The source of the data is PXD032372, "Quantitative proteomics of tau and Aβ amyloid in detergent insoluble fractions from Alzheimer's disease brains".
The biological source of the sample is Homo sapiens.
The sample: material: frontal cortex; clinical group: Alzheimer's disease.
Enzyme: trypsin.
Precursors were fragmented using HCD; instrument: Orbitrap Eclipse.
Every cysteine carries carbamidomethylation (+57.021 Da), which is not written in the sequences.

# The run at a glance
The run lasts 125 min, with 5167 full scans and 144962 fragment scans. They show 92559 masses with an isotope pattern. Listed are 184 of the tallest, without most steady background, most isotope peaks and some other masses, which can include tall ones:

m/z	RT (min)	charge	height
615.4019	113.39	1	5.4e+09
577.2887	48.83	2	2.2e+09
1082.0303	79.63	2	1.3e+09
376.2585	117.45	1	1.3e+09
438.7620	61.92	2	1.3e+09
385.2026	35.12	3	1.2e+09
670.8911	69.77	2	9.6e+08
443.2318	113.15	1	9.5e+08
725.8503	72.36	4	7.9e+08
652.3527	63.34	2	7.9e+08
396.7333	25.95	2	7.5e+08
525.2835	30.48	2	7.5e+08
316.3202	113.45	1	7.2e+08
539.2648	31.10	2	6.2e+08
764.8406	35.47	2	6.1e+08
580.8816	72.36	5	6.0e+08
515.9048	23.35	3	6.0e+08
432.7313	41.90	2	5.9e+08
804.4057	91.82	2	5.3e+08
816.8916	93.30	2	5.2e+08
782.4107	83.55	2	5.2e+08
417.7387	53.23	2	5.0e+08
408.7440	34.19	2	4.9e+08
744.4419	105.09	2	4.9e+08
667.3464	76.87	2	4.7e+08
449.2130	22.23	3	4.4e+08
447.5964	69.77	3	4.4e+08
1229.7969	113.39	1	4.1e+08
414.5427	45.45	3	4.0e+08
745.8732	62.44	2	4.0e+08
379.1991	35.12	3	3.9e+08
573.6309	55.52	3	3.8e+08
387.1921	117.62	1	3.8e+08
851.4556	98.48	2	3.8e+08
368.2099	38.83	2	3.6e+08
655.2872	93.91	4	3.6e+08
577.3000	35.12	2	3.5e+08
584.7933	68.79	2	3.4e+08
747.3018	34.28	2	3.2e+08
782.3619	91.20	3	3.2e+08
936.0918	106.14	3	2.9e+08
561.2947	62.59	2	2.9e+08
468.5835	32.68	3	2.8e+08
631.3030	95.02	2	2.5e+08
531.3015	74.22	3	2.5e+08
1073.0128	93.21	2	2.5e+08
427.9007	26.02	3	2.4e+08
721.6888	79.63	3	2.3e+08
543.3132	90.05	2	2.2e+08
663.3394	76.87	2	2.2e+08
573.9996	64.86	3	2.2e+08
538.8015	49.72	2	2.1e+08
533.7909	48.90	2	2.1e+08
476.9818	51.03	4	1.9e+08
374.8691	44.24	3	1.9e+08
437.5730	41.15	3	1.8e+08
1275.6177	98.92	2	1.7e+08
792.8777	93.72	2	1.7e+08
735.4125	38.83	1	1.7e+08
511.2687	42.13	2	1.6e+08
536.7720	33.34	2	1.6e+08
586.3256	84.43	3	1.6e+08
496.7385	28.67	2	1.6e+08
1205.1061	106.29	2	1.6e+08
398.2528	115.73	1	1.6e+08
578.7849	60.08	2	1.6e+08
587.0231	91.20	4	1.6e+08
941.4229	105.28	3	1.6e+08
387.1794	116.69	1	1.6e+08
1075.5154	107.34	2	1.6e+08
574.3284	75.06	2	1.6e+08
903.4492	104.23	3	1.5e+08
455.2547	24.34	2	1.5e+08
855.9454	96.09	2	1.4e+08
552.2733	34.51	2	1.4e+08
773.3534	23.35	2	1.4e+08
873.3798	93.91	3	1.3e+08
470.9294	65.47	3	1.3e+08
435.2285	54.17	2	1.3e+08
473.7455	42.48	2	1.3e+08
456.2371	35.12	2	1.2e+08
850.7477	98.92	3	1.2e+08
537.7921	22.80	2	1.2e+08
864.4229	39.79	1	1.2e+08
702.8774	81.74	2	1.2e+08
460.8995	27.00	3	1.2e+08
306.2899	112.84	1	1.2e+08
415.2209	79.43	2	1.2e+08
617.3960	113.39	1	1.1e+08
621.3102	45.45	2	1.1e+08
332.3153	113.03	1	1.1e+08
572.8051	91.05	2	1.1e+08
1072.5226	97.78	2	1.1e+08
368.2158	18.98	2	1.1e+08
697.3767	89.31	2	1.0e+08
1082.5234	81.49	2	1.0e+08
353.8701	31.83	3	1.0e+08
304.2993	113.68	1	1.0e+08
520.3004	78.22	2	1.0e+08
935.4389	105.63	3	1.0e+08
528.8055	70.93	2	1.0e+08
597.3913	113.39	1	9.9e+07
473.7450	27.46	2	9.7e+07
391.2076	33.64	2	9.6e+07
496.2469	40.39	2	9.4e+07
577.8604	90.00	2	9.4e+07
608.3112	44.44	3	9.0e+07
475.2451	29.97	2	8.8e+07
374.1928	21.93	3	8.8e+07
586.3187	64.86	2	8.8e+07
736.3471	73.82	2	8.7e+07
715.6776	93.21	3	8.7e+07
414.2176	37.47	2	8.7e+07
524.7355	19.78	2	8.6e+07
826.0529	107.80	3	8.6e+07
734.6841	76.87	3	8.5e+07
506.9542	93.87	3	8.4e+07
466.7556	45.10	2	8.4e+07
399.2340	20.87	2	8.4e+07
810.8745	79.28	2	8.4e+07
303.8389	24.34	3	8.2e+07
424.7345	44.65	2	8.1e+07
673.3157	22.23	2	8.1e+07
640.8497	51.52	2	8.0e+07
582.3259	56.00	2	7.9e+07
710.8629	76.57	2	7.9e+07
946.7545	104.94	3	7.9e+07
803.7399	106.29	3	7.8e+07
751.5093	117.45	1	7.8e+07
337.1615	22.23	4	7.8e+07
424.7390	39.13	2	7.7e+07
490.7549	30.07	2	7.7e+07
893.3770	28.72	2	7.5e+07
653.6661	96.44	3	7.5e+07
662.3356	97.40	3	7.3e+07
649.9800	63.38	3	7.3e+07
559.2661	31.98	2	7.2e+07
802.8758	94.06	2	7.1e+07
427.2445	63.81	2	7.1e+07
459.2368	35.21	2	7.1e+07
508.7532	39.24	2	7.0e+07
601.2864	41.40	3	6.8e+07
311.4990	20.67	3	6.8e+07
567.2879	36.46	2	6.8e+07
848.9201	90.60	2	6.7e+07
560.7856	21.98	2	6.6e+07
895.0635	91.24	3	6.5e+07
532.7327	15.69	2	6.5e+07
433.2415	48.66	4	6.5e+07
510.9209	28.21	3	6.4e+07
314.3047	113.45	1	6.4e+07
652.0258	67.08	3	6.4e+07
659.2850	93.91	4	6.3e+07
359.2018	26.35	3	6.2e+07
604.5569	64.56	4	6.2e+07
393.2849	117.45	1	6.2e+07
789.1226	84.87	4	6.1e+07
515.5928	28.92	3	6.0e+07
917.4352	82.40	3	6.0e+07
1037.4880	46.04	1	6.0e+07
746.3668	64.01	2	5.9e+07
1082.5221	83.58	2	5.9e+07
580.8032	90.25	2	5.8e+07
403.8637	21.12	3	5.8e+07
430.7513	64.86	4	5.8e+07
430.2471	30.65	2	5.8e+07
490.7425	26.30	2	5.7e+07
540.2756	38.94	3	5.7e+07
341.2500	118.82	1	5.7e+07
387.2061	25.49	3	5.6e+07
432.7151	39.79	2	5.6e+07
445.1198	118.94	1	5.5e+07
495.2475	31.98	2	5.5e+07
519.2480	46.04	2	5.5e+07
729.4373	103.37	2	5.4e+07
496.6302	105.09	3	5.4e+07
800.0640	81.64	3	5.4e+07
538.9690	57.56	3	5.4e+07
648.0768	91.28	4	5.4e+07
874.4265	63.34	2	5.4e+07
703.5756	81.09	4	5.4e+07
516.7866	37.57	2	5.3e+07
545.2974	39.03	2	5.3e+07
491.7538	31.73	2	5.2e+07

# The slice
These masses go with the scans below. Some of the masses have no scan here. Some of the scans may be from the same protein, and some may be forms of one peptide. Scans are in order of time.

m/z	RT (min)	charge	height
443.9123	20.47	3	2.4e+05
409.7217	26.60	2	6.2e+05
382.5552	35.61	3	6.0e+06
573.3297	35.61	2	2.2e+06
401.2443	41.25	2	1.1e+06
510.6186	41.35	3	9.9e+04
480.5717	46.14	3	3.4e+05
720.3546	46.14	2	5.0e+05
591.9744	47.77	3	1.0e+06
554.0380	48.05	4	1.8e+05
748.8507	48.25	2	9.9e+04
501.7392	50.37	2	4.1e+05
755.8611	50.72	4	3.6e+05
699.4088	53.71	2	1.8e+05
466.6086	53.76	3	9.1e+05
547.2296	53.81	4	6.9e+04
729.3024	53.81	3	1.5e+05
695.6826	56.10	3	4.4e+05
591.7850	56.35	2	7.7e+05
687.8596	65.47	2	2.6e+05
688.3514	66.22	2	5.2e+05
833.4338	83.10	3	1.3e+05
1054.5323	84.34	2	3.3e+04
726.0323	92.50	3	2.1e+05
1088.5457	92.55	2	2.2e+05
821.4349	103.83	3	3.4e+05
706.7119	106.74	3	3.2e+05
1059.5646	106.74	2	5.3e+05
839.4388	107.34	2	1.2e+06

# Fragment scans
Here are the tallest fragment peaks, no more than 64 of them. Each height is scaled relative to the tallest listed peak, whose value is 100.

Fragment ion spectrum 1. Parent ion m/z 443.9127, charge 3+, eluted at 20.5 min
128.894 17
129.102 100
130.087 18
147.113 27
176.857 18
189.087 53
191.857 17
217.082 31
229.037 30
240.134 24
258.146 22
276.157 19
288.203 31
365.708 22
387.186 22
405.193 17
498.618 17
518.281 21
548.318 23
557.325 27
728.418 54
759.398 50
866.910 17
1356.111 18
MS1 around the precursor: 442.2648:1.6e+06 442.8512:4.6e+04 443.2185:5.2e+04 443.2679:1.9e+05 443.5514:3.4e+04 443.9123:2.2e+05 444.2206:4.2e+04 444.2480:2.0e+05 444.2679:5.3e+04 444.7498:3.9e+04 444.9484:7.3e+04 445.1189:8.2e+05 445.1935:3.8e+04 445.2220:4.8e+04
Proposed peptides:
1) SEEKKPLLEEK - 99%
Source protein: Protein piccolo (PCLO, Q9Y6V0)
Interpreted peaks:
129.102 → y1-H2O
728.418 → y6
189.087 → a2
217.082 → b2
147.113 → y1
557.325 → y9++
548.318 → y9-H2O++
387.186 → y3-H2O
258.146 → y2-H2O
518.281 → y4
276.157 → y2
130.087 → y1-NH3
405.193 → y3

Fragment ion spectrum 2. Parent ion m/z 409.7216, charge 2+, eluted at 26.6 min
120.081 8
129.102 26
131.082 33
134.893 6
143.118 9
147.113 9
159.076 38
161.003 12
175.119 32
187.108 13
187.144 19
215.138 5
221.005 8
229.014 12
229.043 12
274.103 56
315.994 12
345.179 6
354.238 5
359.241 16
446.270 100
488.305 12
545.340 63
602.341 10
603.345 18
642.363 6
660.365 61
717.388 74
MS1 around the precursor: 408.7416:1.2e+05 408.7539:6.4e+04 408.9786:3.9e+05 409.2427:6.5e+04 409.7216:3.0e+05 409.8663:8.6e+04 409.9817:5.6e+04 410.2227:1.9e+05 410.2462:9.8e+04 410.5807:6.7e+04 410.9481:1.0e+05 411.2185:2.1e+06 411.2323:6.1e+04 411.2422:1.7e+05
Proposed peptides:
1) TGDVSALR - 99%
Source protein: Glutaminase kidney isoform, mitochondrial (GLS, O94925)
Interpreted peaks:
446.270 → y4
717.388 → y7
545.340 → y5
660.365 → y6
274.103 → b3
159.076 → b2
131.082 → a2
175.119 → y1
359.241 → y3
187.108 → int VS

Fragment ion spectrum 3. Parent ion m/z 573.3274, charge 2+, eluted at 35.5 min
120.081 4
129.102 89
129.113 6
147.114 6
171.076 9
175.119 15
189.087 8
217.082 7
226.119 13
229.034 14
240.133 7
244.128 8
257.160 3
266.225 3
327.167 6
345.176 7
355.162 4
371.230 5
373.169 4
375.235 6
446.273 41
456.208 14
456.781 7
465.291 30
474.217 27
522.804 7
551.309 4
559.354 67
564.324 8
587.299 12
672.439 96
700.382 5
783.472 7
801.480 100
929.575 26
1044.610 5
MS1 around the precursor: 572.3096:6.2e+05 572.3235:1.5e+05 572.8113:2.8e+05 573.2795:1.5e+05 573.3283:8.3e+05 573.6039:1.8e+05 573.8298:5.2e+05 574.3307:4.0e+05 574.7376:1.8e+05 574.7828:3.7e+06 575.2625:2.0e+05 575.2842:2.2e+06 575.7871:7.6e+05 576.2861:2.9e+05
Proposed peptides:
1) TDKELIATVR - 99%
Source protein: Flotillin-2 (FLOT2, Q14254)
Interpreted peaks:
801.480 → y7
672.439 → y6
559.354 → y5
446.273 → y4
465.291 → y8++
474.217 → b4
929.575 → y8
175.119 → y1
456.208 → b4-H2O
587.299 → b5
564.324 → parent-H2O++
189.087 → a2
244.128 → int DK
456.781 → y8-NH3++
522.804 → y9++
345.176 → b3
217.082 → b2
783.472 → y7-H2O
375.235 → y3
327.167 → b3-H2O
129.113 → R immonium
700.382 → b6
371.230 → int KEL
1044.610 → y9
373.169 → int DKE
355.162 → int DKE-H2O
257.160 → y2-NH3

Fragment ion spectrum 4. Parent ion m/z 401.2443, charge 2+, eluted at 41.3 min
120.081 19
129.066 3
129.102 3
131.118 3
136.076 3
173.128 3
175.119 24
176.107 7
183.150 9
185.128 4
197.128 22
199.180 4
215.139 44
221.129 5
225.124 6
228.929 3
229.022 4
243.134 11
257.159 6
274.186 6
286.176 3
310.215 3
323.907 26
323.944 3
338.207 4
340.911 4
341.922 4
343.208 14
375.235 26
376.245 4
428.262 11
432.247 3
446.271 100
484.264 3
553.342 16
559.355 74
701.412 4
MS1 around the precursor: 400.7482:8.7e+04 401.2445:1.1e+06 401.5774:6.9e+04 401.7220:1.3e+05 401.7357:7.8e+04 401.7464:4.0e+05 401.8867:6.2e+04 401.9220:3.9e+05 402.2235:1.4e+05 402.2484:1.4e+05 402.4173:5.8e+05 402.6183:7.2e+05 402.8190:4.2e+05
Compared with scan 3, the neutral mass is about 344.17 Da lighter. Recurring here: that scan's y1, y3, y4 and y5. Moved by the same mass: that scan's b5 to 243.134 (b2 here).
Proposed peptides:
1) ELIATVR - 99%
Source protein: Flotillin-2 (FLOT2, Q14254)
Interpreted peaks:
446.271 → y4
559.355 → y5
215.139 → a2
375.235 → y3
175.119 → y1
243.134 → b2
428.262 → y4-H2O
274.186 → y2
225.124 → b2-H2O
257.159 → y2-NH3
185.128 → int IA
338.207 → b3-H2O
286.176 → int IAT

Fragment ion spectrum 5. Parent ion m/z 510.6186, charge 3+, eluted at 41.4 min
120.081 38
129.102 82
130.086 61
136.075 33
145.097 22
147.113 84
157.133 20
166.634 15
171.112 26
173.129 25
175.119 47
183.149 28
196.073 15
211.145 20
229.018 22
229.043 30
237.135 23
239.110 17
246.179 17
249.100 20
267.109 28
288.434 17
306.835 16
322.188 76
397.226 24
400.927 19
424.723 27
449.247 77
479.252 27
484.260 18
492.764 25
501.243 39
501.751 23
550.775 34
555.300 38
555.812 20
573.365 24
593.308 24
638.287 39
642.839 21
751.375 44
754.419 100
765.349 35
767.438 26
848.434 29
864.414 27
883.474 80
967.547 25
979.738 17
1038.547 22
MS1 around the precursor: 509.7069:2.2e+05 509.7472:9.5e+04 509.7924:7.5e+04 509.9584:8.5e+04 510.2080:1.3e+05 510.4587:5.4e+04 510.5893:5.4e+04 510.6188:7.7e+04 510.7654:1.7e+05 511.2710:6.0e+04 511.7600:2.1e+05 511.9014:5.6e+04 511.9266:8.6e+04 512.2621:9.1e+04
Proposed peptides:
1) ALHVAAAEGHVEVVK - 99%
Source protein: Glutaminase kidney isoform, mitochondrial (GLS, O94925)
Interpreted peaks:
147.113 → y1
129.102 → y1-H2O
449.247 → y13+++
322.188 → b3
130.086 → y1-NH3
555.300 → y11++
479.252 → b10++
767.438 → y7
173.129 → y3++
593.308 → b12++
573.365 → y5
1038.547 → y10
642.839 → b13++
157.133 → a2
484.260 → y9++
246.179 → y2

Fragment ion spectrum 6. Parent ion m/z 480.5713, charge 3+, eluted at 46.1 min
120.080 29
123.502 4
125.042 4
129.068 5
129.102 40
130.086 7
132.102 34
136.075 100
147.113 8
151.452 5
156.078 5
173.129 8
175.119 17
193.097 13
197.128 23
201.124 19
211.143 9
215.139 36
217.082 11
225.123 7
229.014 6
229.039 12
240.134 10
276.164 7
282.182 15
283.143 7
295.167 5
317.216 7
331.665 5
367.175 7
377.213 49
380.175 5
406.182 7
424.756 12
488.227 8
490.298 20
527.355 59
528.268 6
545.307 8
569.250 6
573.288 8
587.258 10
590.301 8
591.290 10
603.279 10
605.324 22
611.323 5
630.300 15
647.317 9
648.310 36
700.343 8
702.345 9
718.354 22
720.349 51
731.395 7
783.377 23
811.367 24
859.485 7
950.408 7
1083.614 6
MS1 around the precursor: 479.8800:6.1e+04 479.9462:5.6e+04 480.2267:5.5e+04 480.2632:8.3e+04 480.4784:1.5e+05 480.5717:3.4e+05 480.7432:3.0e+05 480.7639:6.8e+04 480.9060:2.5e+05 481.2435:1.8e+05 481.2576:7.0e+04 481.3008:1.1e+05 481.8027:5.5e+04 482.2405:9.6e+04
Proposed peptides:
1) EKSEFVDDITTR - 99%
Source protein: Protein piccolo (PCLO, Q9Y6V0)
Interpreted peaks:
720.349 → b6
377.213 → y3
120.080 → F immonium
605.324 → y5
490.298 → y4
175.119 → y1
240.134 → b2-H2O
603.279 → b5-H2O
702.345 → b6-H2O
647.317 → y11-NH3++
950.408 → b8
276.164 → y2

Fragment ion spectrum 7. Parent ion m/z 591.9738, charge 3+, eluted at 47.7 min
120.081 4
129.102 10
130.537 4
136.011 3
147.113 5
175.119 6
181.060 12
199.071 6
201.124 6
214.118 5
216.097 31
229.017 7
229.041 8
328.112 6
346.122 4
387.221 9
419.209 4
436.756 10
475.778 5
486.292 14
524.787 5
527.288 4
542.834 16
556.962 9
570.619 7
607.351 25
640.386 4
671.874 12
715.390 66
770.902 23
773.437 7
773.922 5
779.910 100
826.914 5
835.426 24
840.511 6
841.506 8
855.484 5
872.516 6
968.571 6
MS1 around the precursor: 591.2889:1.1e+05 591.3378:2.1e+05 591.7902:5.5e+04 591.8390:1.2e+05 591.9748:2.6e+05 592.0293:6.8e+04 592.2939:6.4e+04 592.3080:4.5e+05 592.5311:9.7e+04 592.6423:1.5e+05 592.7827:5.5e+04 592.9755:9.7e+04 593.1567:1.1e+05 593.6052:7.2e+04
Proposed peptides:
1) SQESEELVVTGGGGLRR - 99%
Source protein: Protein piccolo (PCLO, Q9Y6V0)
Interpreted peaks:
779.910 → y15++
715.390 → y14++
216.097 → b2
607.351 → y12++
835.426 → y16-NH3++
770.902 → y15-H2O++
542.834 → y11++
486.292 → y10++
671.874 → y13++
436.756 → y9++
387.221 → y8++
773.437 → y8
199.071 → b2-NH3
175.119 → y1
328.112 → b3-NH3
201.124 → int VT
855.484 → y9-NH3
346.122 → int ESE

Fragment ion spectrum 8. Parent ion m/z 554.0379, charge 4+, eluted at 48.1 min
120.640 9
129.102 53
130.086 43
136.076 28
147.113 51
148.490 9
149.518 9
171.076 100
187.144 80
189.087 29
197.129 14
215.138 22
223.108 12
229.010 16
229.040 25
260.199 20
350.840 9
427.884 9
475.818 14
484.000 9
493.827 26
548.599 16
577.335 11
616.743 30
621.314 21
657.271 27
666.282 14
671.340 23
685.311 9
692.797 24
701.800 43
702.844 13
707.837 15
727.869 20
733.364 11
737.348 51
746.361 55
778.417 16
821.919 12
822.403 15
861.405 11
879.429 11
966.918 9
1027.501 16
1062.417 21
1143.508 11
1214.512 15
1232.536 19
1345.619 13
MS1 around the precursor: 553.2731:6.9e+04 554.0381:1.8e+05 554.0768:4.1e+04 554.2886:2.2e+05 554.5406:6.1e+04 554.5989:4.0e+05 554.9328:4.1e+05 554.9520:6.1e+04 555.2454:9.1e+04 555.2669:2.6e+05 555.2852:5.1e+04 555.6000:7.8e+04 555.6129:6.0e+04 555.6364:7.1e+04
Proposed peptides:
1) TIELNSTIADKYSAESSQKK - 90%
Source protein: Protein piccolo (PCLO, Q9Y6V0)
Interpreted peaks:
187.144 → a2
129.102 → y1-H2O
147.113 → y1
130.086 → y1-NH3
136.076 → Y immonium
671.340 → y12++
215.138 → b2
727.869 → y13++
778.417 → y14++
1027.501 → y9
197.129 → b2-H2O
821.919 → y15++
577.335 → y5

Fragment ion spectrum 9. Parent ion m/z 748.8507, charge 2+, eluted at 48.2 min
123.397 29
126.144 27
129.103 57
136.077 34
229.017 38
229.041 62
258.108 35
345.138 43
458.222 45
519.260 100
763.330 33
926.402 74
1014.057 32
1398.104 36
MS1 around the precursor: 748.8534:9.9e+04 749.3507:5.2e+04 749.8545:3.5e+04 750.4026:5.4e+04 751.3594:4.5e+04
Proposed peptides:
1) LSEQIYEDPM[Oxidation]QK - 90%
Source protein: Protein piccolo (PCLO, Q9Y6V0)
Interpreted peaks:
519.260 → y4
926.402 → y7
129.103 → y1-H2O
458.222 → b4
345.138 → int SEQ
258.108 → int EQ
136.077 → Y immonium
763.330 → y6

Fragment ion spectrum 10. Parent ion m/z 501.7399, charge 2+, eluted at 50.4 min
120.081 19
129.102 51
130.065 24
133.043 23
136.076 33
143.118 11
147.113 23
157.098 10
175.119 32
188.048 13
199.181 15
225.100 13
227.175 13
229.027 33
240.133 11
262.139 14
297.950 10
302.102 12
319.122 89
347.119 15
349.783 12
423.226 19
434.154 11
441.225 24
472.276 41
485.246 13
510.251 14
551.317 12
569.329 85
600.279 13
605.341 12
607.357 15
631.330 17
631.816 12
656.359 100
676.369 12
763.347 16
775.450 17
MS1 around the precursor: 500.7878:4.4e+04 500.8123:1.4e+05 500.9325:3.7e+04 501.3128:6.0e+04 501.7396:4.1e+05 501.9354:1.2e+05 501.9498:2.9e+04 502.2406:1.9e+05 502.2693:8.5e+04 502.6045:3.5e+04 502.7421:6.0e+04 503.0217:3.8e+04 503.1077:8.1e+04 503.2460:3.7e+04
Proposed peptides:
1) CWSPPLDK - 99%
Source protein: Glutaminase kidney isoform, mitochondrial (GLS, O94925)
Interpreted peaks:
656.359 → y6
319.122 → a2
569.329 → y5
129.102 → y1-H2O
472.276 → y4
147.113 → y1
133.043 → a1
423.226 → int PPLD
347.119 → b2
262.139 → y2
551.317 → y5-H2O

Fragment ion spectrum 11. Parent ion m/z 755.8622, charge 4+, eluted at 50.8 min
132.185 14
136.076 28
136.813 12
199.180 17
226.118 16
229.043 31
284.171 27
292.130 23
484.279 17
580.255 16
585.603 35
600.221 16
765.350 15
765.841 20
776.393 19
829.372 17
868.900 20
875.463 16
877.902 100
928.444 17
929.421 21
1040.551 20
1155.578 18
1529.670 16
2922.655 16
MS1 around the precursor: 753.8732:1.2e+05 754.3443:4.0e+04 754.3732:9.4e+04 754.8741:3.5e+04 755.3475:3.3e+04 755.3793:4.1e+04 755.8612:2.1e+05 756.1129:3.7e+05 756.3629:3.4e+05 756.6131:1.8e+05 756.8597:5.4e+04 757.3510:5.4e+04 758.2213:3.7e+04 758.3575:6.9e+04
Proposed peptides:
1) ILQEYQVQYTPQGDSDN[Deamidated]GKENQTVHK - 85%
2) none of these - 15%
Source protein: Glutaminase kidney isoform, mitochondrial (GLS, O94925)
Interpreted peaks:
877.902 → y16++
585.603 → y16+++
136.076 → Y immonium
284.171 → y2
292.130 → int YQ
1040.551 → y9
868.900 → y16-H2O++
1155.578 → y10
484.279 → b4
829.372 → y15++
199.180 → a2
226.118 → int PQ
1529.670 → y14
765.350 → y14++

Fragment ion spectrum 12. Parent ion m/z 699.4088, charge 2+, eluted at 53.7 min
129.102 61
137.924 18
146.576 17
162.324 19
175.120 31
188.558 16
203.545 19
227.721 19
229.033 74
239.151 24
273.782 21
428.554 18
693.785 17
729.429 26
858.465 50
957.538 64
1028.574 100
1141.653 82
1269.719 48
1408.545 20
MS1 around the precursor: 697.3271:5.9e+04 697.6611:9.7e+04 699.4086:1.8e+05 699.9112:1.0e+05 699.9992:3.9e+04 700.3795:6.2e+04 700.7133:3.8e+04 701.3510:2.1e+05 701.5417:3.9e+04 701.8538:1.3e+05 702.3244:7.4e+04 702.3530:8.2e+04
Proposed peptides:
1) KQIAVEAQEILR - 99%
Source protein: Flotillin-2 (FLOT2, Q14254)
Interpreted peaks:
1028.574 → y9
1141.653 → y10
957.538 → y8
858.465 → y7
1269.719 → y11
175.120 → y1
729.429 → y6
239.151 → b2-H2O

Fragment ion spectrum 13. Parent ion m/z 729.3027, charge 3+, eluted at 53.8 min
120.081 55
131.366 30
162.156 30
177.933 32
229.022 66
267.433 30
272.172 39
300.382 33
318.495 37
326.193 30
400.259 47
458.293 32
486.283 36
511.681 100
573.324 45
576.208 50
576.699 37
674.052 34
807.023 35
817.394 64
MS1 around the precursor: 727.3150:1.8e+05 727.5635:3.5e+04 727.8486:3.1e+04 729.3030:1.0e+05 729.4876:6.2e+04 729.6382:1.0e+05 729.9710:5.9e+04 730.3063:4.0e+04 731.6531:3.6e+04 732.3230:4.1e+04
Proposed peptides:
1) HSWHDEDDEAFDESPELK - 90%
Source protein: Protein piccolo (PCLO, Q9Y6V0)
Interpreted peaks:
511.681 → b8++
817.394 → y7
120.081 → F immonium
576.208 → b9++
573.324 → y5
486.283 → y4

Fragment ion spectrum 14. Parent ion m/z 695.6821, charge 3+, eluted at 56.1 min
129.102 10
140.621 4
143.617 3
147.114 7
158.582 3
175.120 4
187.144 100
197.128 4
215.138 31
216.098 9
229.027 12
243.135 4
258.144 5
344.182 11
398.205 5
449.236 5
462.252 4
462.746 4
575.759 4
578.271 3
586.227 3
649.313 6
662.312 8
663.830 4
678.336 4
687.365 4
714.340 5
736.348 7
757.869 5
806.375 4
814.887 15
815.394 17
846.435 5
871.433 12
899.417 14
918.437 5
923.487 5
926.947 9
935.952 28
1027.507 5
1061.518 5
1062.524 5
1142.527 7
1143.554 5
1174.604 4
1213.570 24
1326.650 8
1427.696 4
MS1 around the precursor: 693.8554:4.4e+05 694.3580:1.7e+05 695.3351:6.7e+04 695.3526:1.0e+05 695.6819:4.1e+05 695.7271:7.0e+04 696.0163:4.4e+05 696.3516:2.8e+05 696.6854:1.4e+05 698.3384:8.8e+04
Relative to scan 8, this peptide measures about 128.10 Da lighter. Recurring here: scan 8's b2 and y1. Moved by the same mass, divided by the ion's charge: scan 8's y5 to 449.236 (y4 here), y9 to 899.417 (y8 here), y13++ to 663.830 (y12++ here), y15++ to 757.869 (y14++ here).
Proposed peptides:
1) TIELNSTIADKYSAESSQK - 99%
Source protein: Protein piccolo (PCLO, Q9Y6V0)
Interpreted peaks:
187.144 → a2
215.138 → b2
935.952 → y17++
1213.570 → y11
815.394 → y15++ isotope
814.887 → y15++
899.417 → y8
871.433 → y16++
344.182 → b3
129.102 → y1-H2O
216.098 → int SQ
926.947 → y17-H2O++
1326.650 → y12
147.114 → y1
1142.527 → y10
736.348 → y7
649.313 → y6
757.869 → y14++
1027.507 → y9
258.144 → y2-NH3
449.236 → y4
243.135 → int IE
663.830 → y12++
1427.696 → y13
806.375 → y15-NH3++
197.128 → b2-H2O
578.271 → y5

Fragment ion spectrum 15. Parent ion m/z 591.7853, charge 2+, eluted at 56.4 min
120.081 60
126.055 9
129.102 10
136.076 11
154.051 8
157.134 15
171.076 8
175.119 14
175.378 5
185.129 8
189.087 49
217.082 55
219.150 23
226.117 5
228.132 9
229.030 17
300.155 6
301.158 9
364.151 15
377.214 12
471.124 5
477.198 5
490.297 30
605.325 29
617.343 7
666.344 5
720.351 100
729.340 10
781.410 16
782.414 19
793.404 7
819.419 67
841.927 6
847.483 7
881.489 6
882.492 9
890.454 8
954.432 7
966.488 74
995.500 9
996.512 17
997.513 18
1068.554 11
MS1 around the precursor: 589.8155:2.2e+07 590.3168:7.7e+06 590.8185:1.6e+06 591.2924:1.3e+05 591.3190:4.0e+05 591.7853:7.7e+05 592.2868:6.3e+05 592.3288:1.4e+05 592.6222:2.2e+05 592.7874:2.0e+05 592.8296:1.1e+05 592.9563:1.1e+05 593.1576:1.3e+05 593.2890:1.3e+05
Compared with scan 6, this peptide measures about 257.14 Da lighter. Recurring here: scan 6's y1, y3, y4 and y5.
Proposed peptides:
1) SEFVDDITTR - 99%
Source protein: Protein piccolo (PCLO, Q9Y6V0)
Interpreted peaks:
720.351 → y6
966.488 → y8
819.419 → y7
120.081 → F immonium
217.082 → b2
189.087 → a2
490.297 → y4
605.325 → y5
364.151 → b3
175.119 → y1
377.214 → y3
477.198 → int FVDD

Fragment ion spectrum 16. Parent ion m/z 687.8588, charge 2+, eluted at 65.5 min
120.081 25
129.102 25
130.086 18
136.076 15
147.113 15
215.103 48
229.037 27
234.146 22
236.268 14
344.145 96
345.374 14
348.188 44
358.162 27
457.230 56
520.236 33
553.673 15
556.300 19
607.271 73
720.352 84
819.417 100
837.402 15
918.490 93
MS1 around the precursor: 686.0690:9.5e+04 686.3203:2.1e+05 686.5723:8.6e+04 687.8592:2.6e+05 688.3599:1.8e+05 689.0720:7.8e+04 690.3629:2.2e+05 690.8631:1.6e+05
Proposed peptides:
1) VDEIVVLSGDNSK - 99%
Source protein: Flotillin-2 (FLOT2, Q14254)
Interpreted peaks:
819.417 → y8
344.145 → b3
918.490 → y9
720.352 → y7
607.271 → y6
457.230 → b4
215.103 → b2
348.188 → y3
520.236 → y5
358.162 → int DEI
129.102 → y1-H2O
234.146 → y2
556.300 → b5
130.086 → y1-NH3
147.113 → y1

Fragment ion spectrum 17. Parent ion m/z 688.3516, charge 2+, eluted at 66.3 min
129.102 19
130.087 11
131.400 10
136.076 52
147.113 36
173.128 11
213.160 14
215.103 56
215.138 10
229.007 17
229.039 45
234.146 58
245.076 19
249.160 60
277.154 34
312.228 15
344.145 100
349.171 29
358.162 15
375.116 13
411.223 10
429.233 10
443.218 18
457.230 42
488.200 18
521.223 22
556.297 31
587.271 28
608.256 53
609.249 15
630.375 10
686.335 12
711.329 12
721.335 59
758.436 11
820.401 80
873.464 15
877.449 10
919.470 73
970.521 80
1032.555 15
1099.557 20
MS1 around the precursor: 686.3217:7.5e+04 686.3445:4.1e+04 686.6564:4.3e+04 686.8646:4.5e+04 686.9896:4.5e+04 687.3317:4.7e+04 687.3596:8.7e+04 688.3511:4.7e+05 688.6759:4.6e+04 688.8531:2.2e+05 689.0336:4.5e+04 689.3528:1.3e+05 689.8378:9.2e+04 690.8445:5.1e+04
Relative to scan 16, this peptide measures about 0.99 Da heavier. Recurring here: scan 16's b2, b3, b4, b5, y1 and y2. Shifted by that mass: scan 16's y3 to 349.171, y5 to 521.223, y6 to 608.256, y7 to 721.335, y8 to 820.401.
Proposed peptides:
1) VDEIVVLSGDN[Deamidated]SK - 99%
Source protein: Flotillin-2 (FLOT2, Q14254)
Interpreted peaks:
344.145 → b3
820.401 → y8
919.470 → y9
721.335 → y7
234.146 → y2
215.103 → b2
608.256 → y6
457.230 → b4
147.113 → y1
556.297 → b5
349.171 → y3
521.223 → y5
129.102 → y1-H2O
245.076 → int DE
312.228 → int IVV
358.162 → int DEI
1032.555 → y10
213.160 → int IV
375.116 → int SGDN[Deamidated]
130.087 → y1-NH3
429.233 → a4

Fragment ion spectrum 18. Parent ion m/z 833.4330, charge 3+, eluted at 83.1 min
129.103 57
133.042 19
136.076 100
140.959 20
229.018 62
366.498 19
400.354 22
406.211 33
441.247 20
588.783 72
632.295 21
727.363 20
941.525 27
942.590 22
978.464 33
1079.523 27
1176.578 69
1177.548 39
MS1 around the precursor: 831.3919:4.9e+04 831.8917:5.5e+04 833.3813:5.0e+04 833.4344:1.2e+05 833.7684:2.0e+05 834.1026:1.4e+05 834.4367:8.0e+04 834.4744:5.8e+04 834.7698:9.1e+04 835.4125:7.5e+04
Proposed peptides:
1) VYKLPTAVSLYSPTDEQSIMQK - 60%
2) none of these - 40%
Source protein: Protein piccolo (PCLO, Q9Y6V0), if the peptide is right
Interpreted peaks:
136.076 → Y immonium
588.783 → y10++
1176.578 → y10
129.103 → y1-H2O
406.211 → y3
978.464 → y8
1079.523 → y9
632.295 → y11++

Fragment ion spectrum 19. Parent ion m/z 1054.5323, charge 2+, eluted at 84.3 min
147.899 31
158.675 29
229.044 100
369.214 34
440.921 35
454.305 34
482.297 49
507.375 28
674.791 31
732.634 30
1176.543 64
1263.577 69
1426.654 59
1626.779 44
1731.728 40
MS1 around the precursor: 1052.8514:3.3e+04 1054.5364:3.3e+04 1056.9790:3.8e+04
Proposed peptides:
1) LPTAVSLYSPTDEQSIMQK - 60%
2) none of these - 40%
Source protein: Protein piccolo (PCLO, Q9Y6V0), if the peptide is right
Interpreted peaks:
1263.577 → y11
1176.543 → y10
1426.654 → y12
482.297 → b5
1626.779 → y14
454.305 → a5
369.214 → int PTAV

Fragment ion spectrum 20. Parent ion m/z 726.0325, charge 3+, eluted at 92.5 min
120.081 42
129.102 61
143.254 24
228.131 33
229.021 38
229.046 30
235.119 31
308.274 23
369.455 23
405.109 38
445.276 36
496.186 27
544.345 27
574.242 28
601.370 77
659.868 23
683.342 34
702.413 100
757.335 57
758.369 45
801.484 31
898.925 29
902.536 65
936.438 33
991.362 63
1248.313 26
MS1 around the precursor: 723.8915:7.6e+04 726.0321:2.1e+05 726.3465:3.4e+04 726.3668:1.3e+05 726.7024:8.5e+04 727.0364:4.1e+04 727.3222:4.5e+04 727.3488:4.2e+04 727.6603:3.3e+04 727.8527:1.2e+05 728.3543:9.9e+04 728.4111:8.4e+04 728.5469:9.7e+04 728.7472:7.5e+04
Proposed peptides:
1) CEDVETAEGVALTVTGVAQVK - 90%
Source protein: Flotillin-2 (FLOT2, Q14254)
Interpreted peaks:
702.413 → y7
601.370 → y6
902.536 → y9
991.362 → b9
129.102 → y1-H2O
405.109 → b3
445.276 → y4
801.484 → y8
544.345 → y5

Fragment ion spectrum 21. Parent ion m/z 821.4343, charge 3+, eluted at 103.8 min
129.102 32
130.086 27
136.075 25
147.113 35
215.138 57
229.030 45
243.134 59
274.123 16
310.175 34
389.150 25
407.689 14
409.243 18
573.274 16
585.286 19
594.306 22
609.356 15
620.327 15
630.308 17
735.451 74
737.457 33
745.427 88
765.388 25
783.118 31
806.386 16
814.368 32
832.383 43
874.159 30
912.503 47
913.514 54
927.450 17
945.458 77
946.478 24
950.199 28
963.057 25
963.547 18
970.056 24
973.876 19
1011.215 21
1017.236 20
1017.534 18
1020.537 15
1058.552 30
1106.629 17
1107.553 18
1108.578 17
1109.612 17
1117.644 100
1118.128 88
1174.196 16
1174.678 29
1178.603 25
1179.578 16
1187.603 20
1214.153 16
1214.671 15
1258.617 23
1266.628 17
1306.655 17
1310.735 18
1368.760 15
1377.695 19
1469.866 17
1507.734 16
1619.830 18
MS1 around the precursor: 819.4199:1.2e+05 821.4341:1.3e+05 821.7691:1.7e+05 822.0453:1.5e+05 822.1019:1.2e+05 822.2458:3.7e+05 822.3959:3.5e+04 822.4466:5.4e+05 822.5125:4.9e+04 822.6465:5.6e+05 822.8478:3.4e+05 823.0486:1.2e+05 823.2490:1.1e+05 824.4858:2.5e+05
Proposed peptides:
1) LESTVLSILEAQASTLADEKSEK - 90%
Source protein: Protein piccolo (PCLO, Q9Y6V0)
Interpreted peaks:
243.134 → b2
215.138 → a2
147.113 → y1
129.102 → y1-H2O
1058.552 → y20-NH3++
130.086 → y1-NH3
1178.603 → y11
1377.695 → y13
1619.830 → y15
1107.553 → y10
1306.655 → y12
806.386 → y7
620.327 → y5
1020.537 → y9

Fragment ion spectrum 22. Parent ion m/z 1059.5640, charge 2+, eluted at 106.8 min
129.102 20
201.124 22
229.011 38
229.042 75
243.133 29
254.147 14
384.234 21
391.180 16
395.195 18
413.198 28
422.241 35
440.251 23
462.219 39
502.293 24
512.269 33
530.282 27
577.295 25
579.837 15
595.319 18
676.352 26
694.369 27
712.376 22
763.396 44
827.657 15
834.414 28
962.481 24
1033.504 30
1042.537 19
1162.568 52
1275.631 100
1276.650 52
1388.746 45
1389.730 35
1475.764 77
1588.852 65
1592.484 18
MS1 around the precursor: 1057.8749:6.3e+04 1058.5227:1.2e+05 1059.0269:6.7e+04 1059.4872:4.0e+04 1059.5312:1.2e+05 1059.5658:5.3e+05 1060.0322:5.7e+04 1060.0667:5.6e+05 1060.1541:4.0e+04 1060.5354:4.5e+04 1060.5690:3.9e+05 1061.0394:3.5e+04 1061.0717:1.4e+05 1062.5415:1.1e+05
Relative to scan 21, the neutral mass is about 344.17 Da lighter. The peaks in common include that scan's b2. Moved by the same mass: scan 21's y7 to 462.219 (y4 here), y10 to 763.396 (y7 here), y12 to 962.481 (y9 here).
Proposed peptides:
1) LESTVLSILEAQASTLADEK - 99%
Source protein: Protein piccolo (PCLO, Q9Y6V0)
Interpreted peaks:
1275.631 → y12
1475.764 → y14
1588.852 → y15
1162.568 → y11
1388.746 → y13
763.396 → y7
462.219 → y4
512.269 → b5-H2O
1033.504 → y10
243.133 → b2
413.198 → b4-H2O
834.414 → y8
530.282 → b5
676.352 → y6
962.481 → y9
712.376 → b7-H2O
201.124 → int TV
129.102 → y1-H2O
391.180 → y3

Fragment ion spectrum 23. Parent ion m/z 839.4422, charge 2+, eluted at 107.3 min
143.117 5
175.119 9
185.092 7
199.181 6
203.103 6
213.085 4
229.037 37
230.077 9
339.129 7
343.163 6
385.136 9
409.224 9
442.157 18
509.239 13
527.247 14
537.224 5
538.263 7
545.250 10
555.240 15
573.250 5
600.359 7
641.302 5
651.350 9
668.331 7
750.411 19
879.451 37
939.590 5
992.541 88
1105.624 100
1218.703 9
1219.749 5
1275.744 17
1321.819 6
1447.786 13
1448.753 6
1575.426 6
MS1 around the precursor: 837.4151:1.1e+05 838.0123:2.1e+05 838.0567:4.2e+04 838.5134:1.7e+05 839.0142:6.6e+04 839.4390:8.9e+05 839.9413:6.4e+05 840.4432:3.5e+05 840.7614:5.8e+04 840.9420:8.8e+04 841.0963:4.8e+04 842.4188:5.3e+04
Proposed peptides:
1) ETGN[Deamidated]GIILEVLEAYR - 90%
Source protein: Protein piccolo (PCLO, Q9Y6V0)
Interpreted peaks:
1105.624 → y9
992.541 → y8
879.451 → y7
750.411 → y6
442.157 → b5-H2O
1275.744 → y11
555.240 → b6-H2O
1447.786 → y13
230.077 → int GN[Deamidated]G
651.350 → y5
1218.703 → y10
175.119 → y1
385.136 → b4-H2O
409.224 → y3
538.263 → y4
668.331 → b7-H2O
203.103 → a2
343.163 → int GN[Deamidated]GI
573.250 → b6
213.085 → b2-H2O

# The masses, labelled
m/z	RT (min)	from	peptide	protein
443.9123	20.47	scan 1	SEEKKPLLEEK	PCLO
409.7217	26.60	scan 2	TGDVSALR	GLS
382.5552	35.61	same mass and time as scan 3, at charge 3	TDKELIATVR	FLOT2
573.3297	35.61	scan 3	TDKELIATVR	FLOT2
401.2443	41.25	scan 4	ELIATVR	FLOT2
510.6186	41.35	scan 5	ALHVAAAEGHVEVVK	GLS
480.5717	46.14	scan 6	EKSEFVDDITTR	PCLO
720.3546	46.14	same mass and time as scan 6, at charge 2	EKSEFVDDITTR	PCLO
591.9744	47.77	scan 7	SQESEELVVTGGGGLRR	PCLO
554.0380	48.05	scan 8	TIELNSTIADKYSAESSQKK	PCLO
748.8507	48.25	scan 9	LSEQIYEDPM[Oxidation]QK	PCLO
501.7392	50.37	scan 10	CWSPPLDK	GLS
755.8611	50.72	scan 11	ILQEYQVQYTPQGDSDN[Deamidated]GKENQTVHK	GLS
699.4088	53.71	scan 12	KQIAVEAQEILR	FLOT2
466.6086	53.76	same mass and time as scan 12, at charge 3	KQIAVEAQEILR	FLOT2
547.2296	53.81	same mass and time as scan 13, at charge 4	HSWHDEDDEAFDESPELK	PCLO
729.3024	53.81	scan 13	HSWHDEDDEAFDESPELK	PCLO
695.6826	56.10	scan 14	TIELNSTIADKYSAESSQK	PCLO
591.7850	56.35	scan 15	SEFVDDITTR	PCLO
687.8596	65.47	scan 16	VDEIVVLSGDNSK	FLOT2
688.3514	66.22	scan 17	VDEIVVLSGDN[Deamidated]SK	FLOT2
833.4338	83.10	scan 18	VYKLPTAVSLYSPTDEQSIMQK (uncertain)	PCLO, if the peptide is right
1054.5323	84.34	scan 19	LPTAVSLYSPTDEQSIMQK (uncertain)	PCLO, if the peptide is right
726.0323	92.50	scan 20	CEDVETAEGVALTVTGVAQVK	FLOT2
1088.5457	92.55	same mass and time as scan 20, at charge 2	CEDVETAEGVALTVTGVAQVK	FLOT2
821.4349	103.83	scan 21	LESTVLSILEAQASTLADEKSEK	PCLO
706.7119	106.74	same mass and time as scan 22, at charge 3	LESTVLSILEAQASTLADEK	PCLO
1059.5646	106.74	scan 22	LESTVLSILEAQASTLADEK	PCLO
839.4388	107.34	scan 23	ETGN[Deamidated]GIILEVLEAYR	PCLO

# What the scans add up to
- Scans 1, 6, 7, 8, 9, 13, 14, 15, 21, 22 and 23: 11 peptides of Protein piccolo (PCLO, Q9Y6V0). These scans cover residues 1229-1239, 1412-1434, 1495-1506, 1627-1644, 1650-1666, 1669-1688, 1995-2006 and 2307-2321 of its 5142 residues. Scans 18 and 19 may belong here too.
- Scans 2, 5, 10 and 11: 4 peptides of Glutaminase kidney isoform, mitochondrial (GLS, O94925). These scans cover residues 500-507, 563-570, 589-603 and 638-663 of its 669 residues.
- Scans 3, 4, 12, 16, 17 and 20: 5 peptides of Flotillin-2 (FLOT2, Q14254). These scans cover residues 56-76, 266-287 and 378-390 of its 428 residues.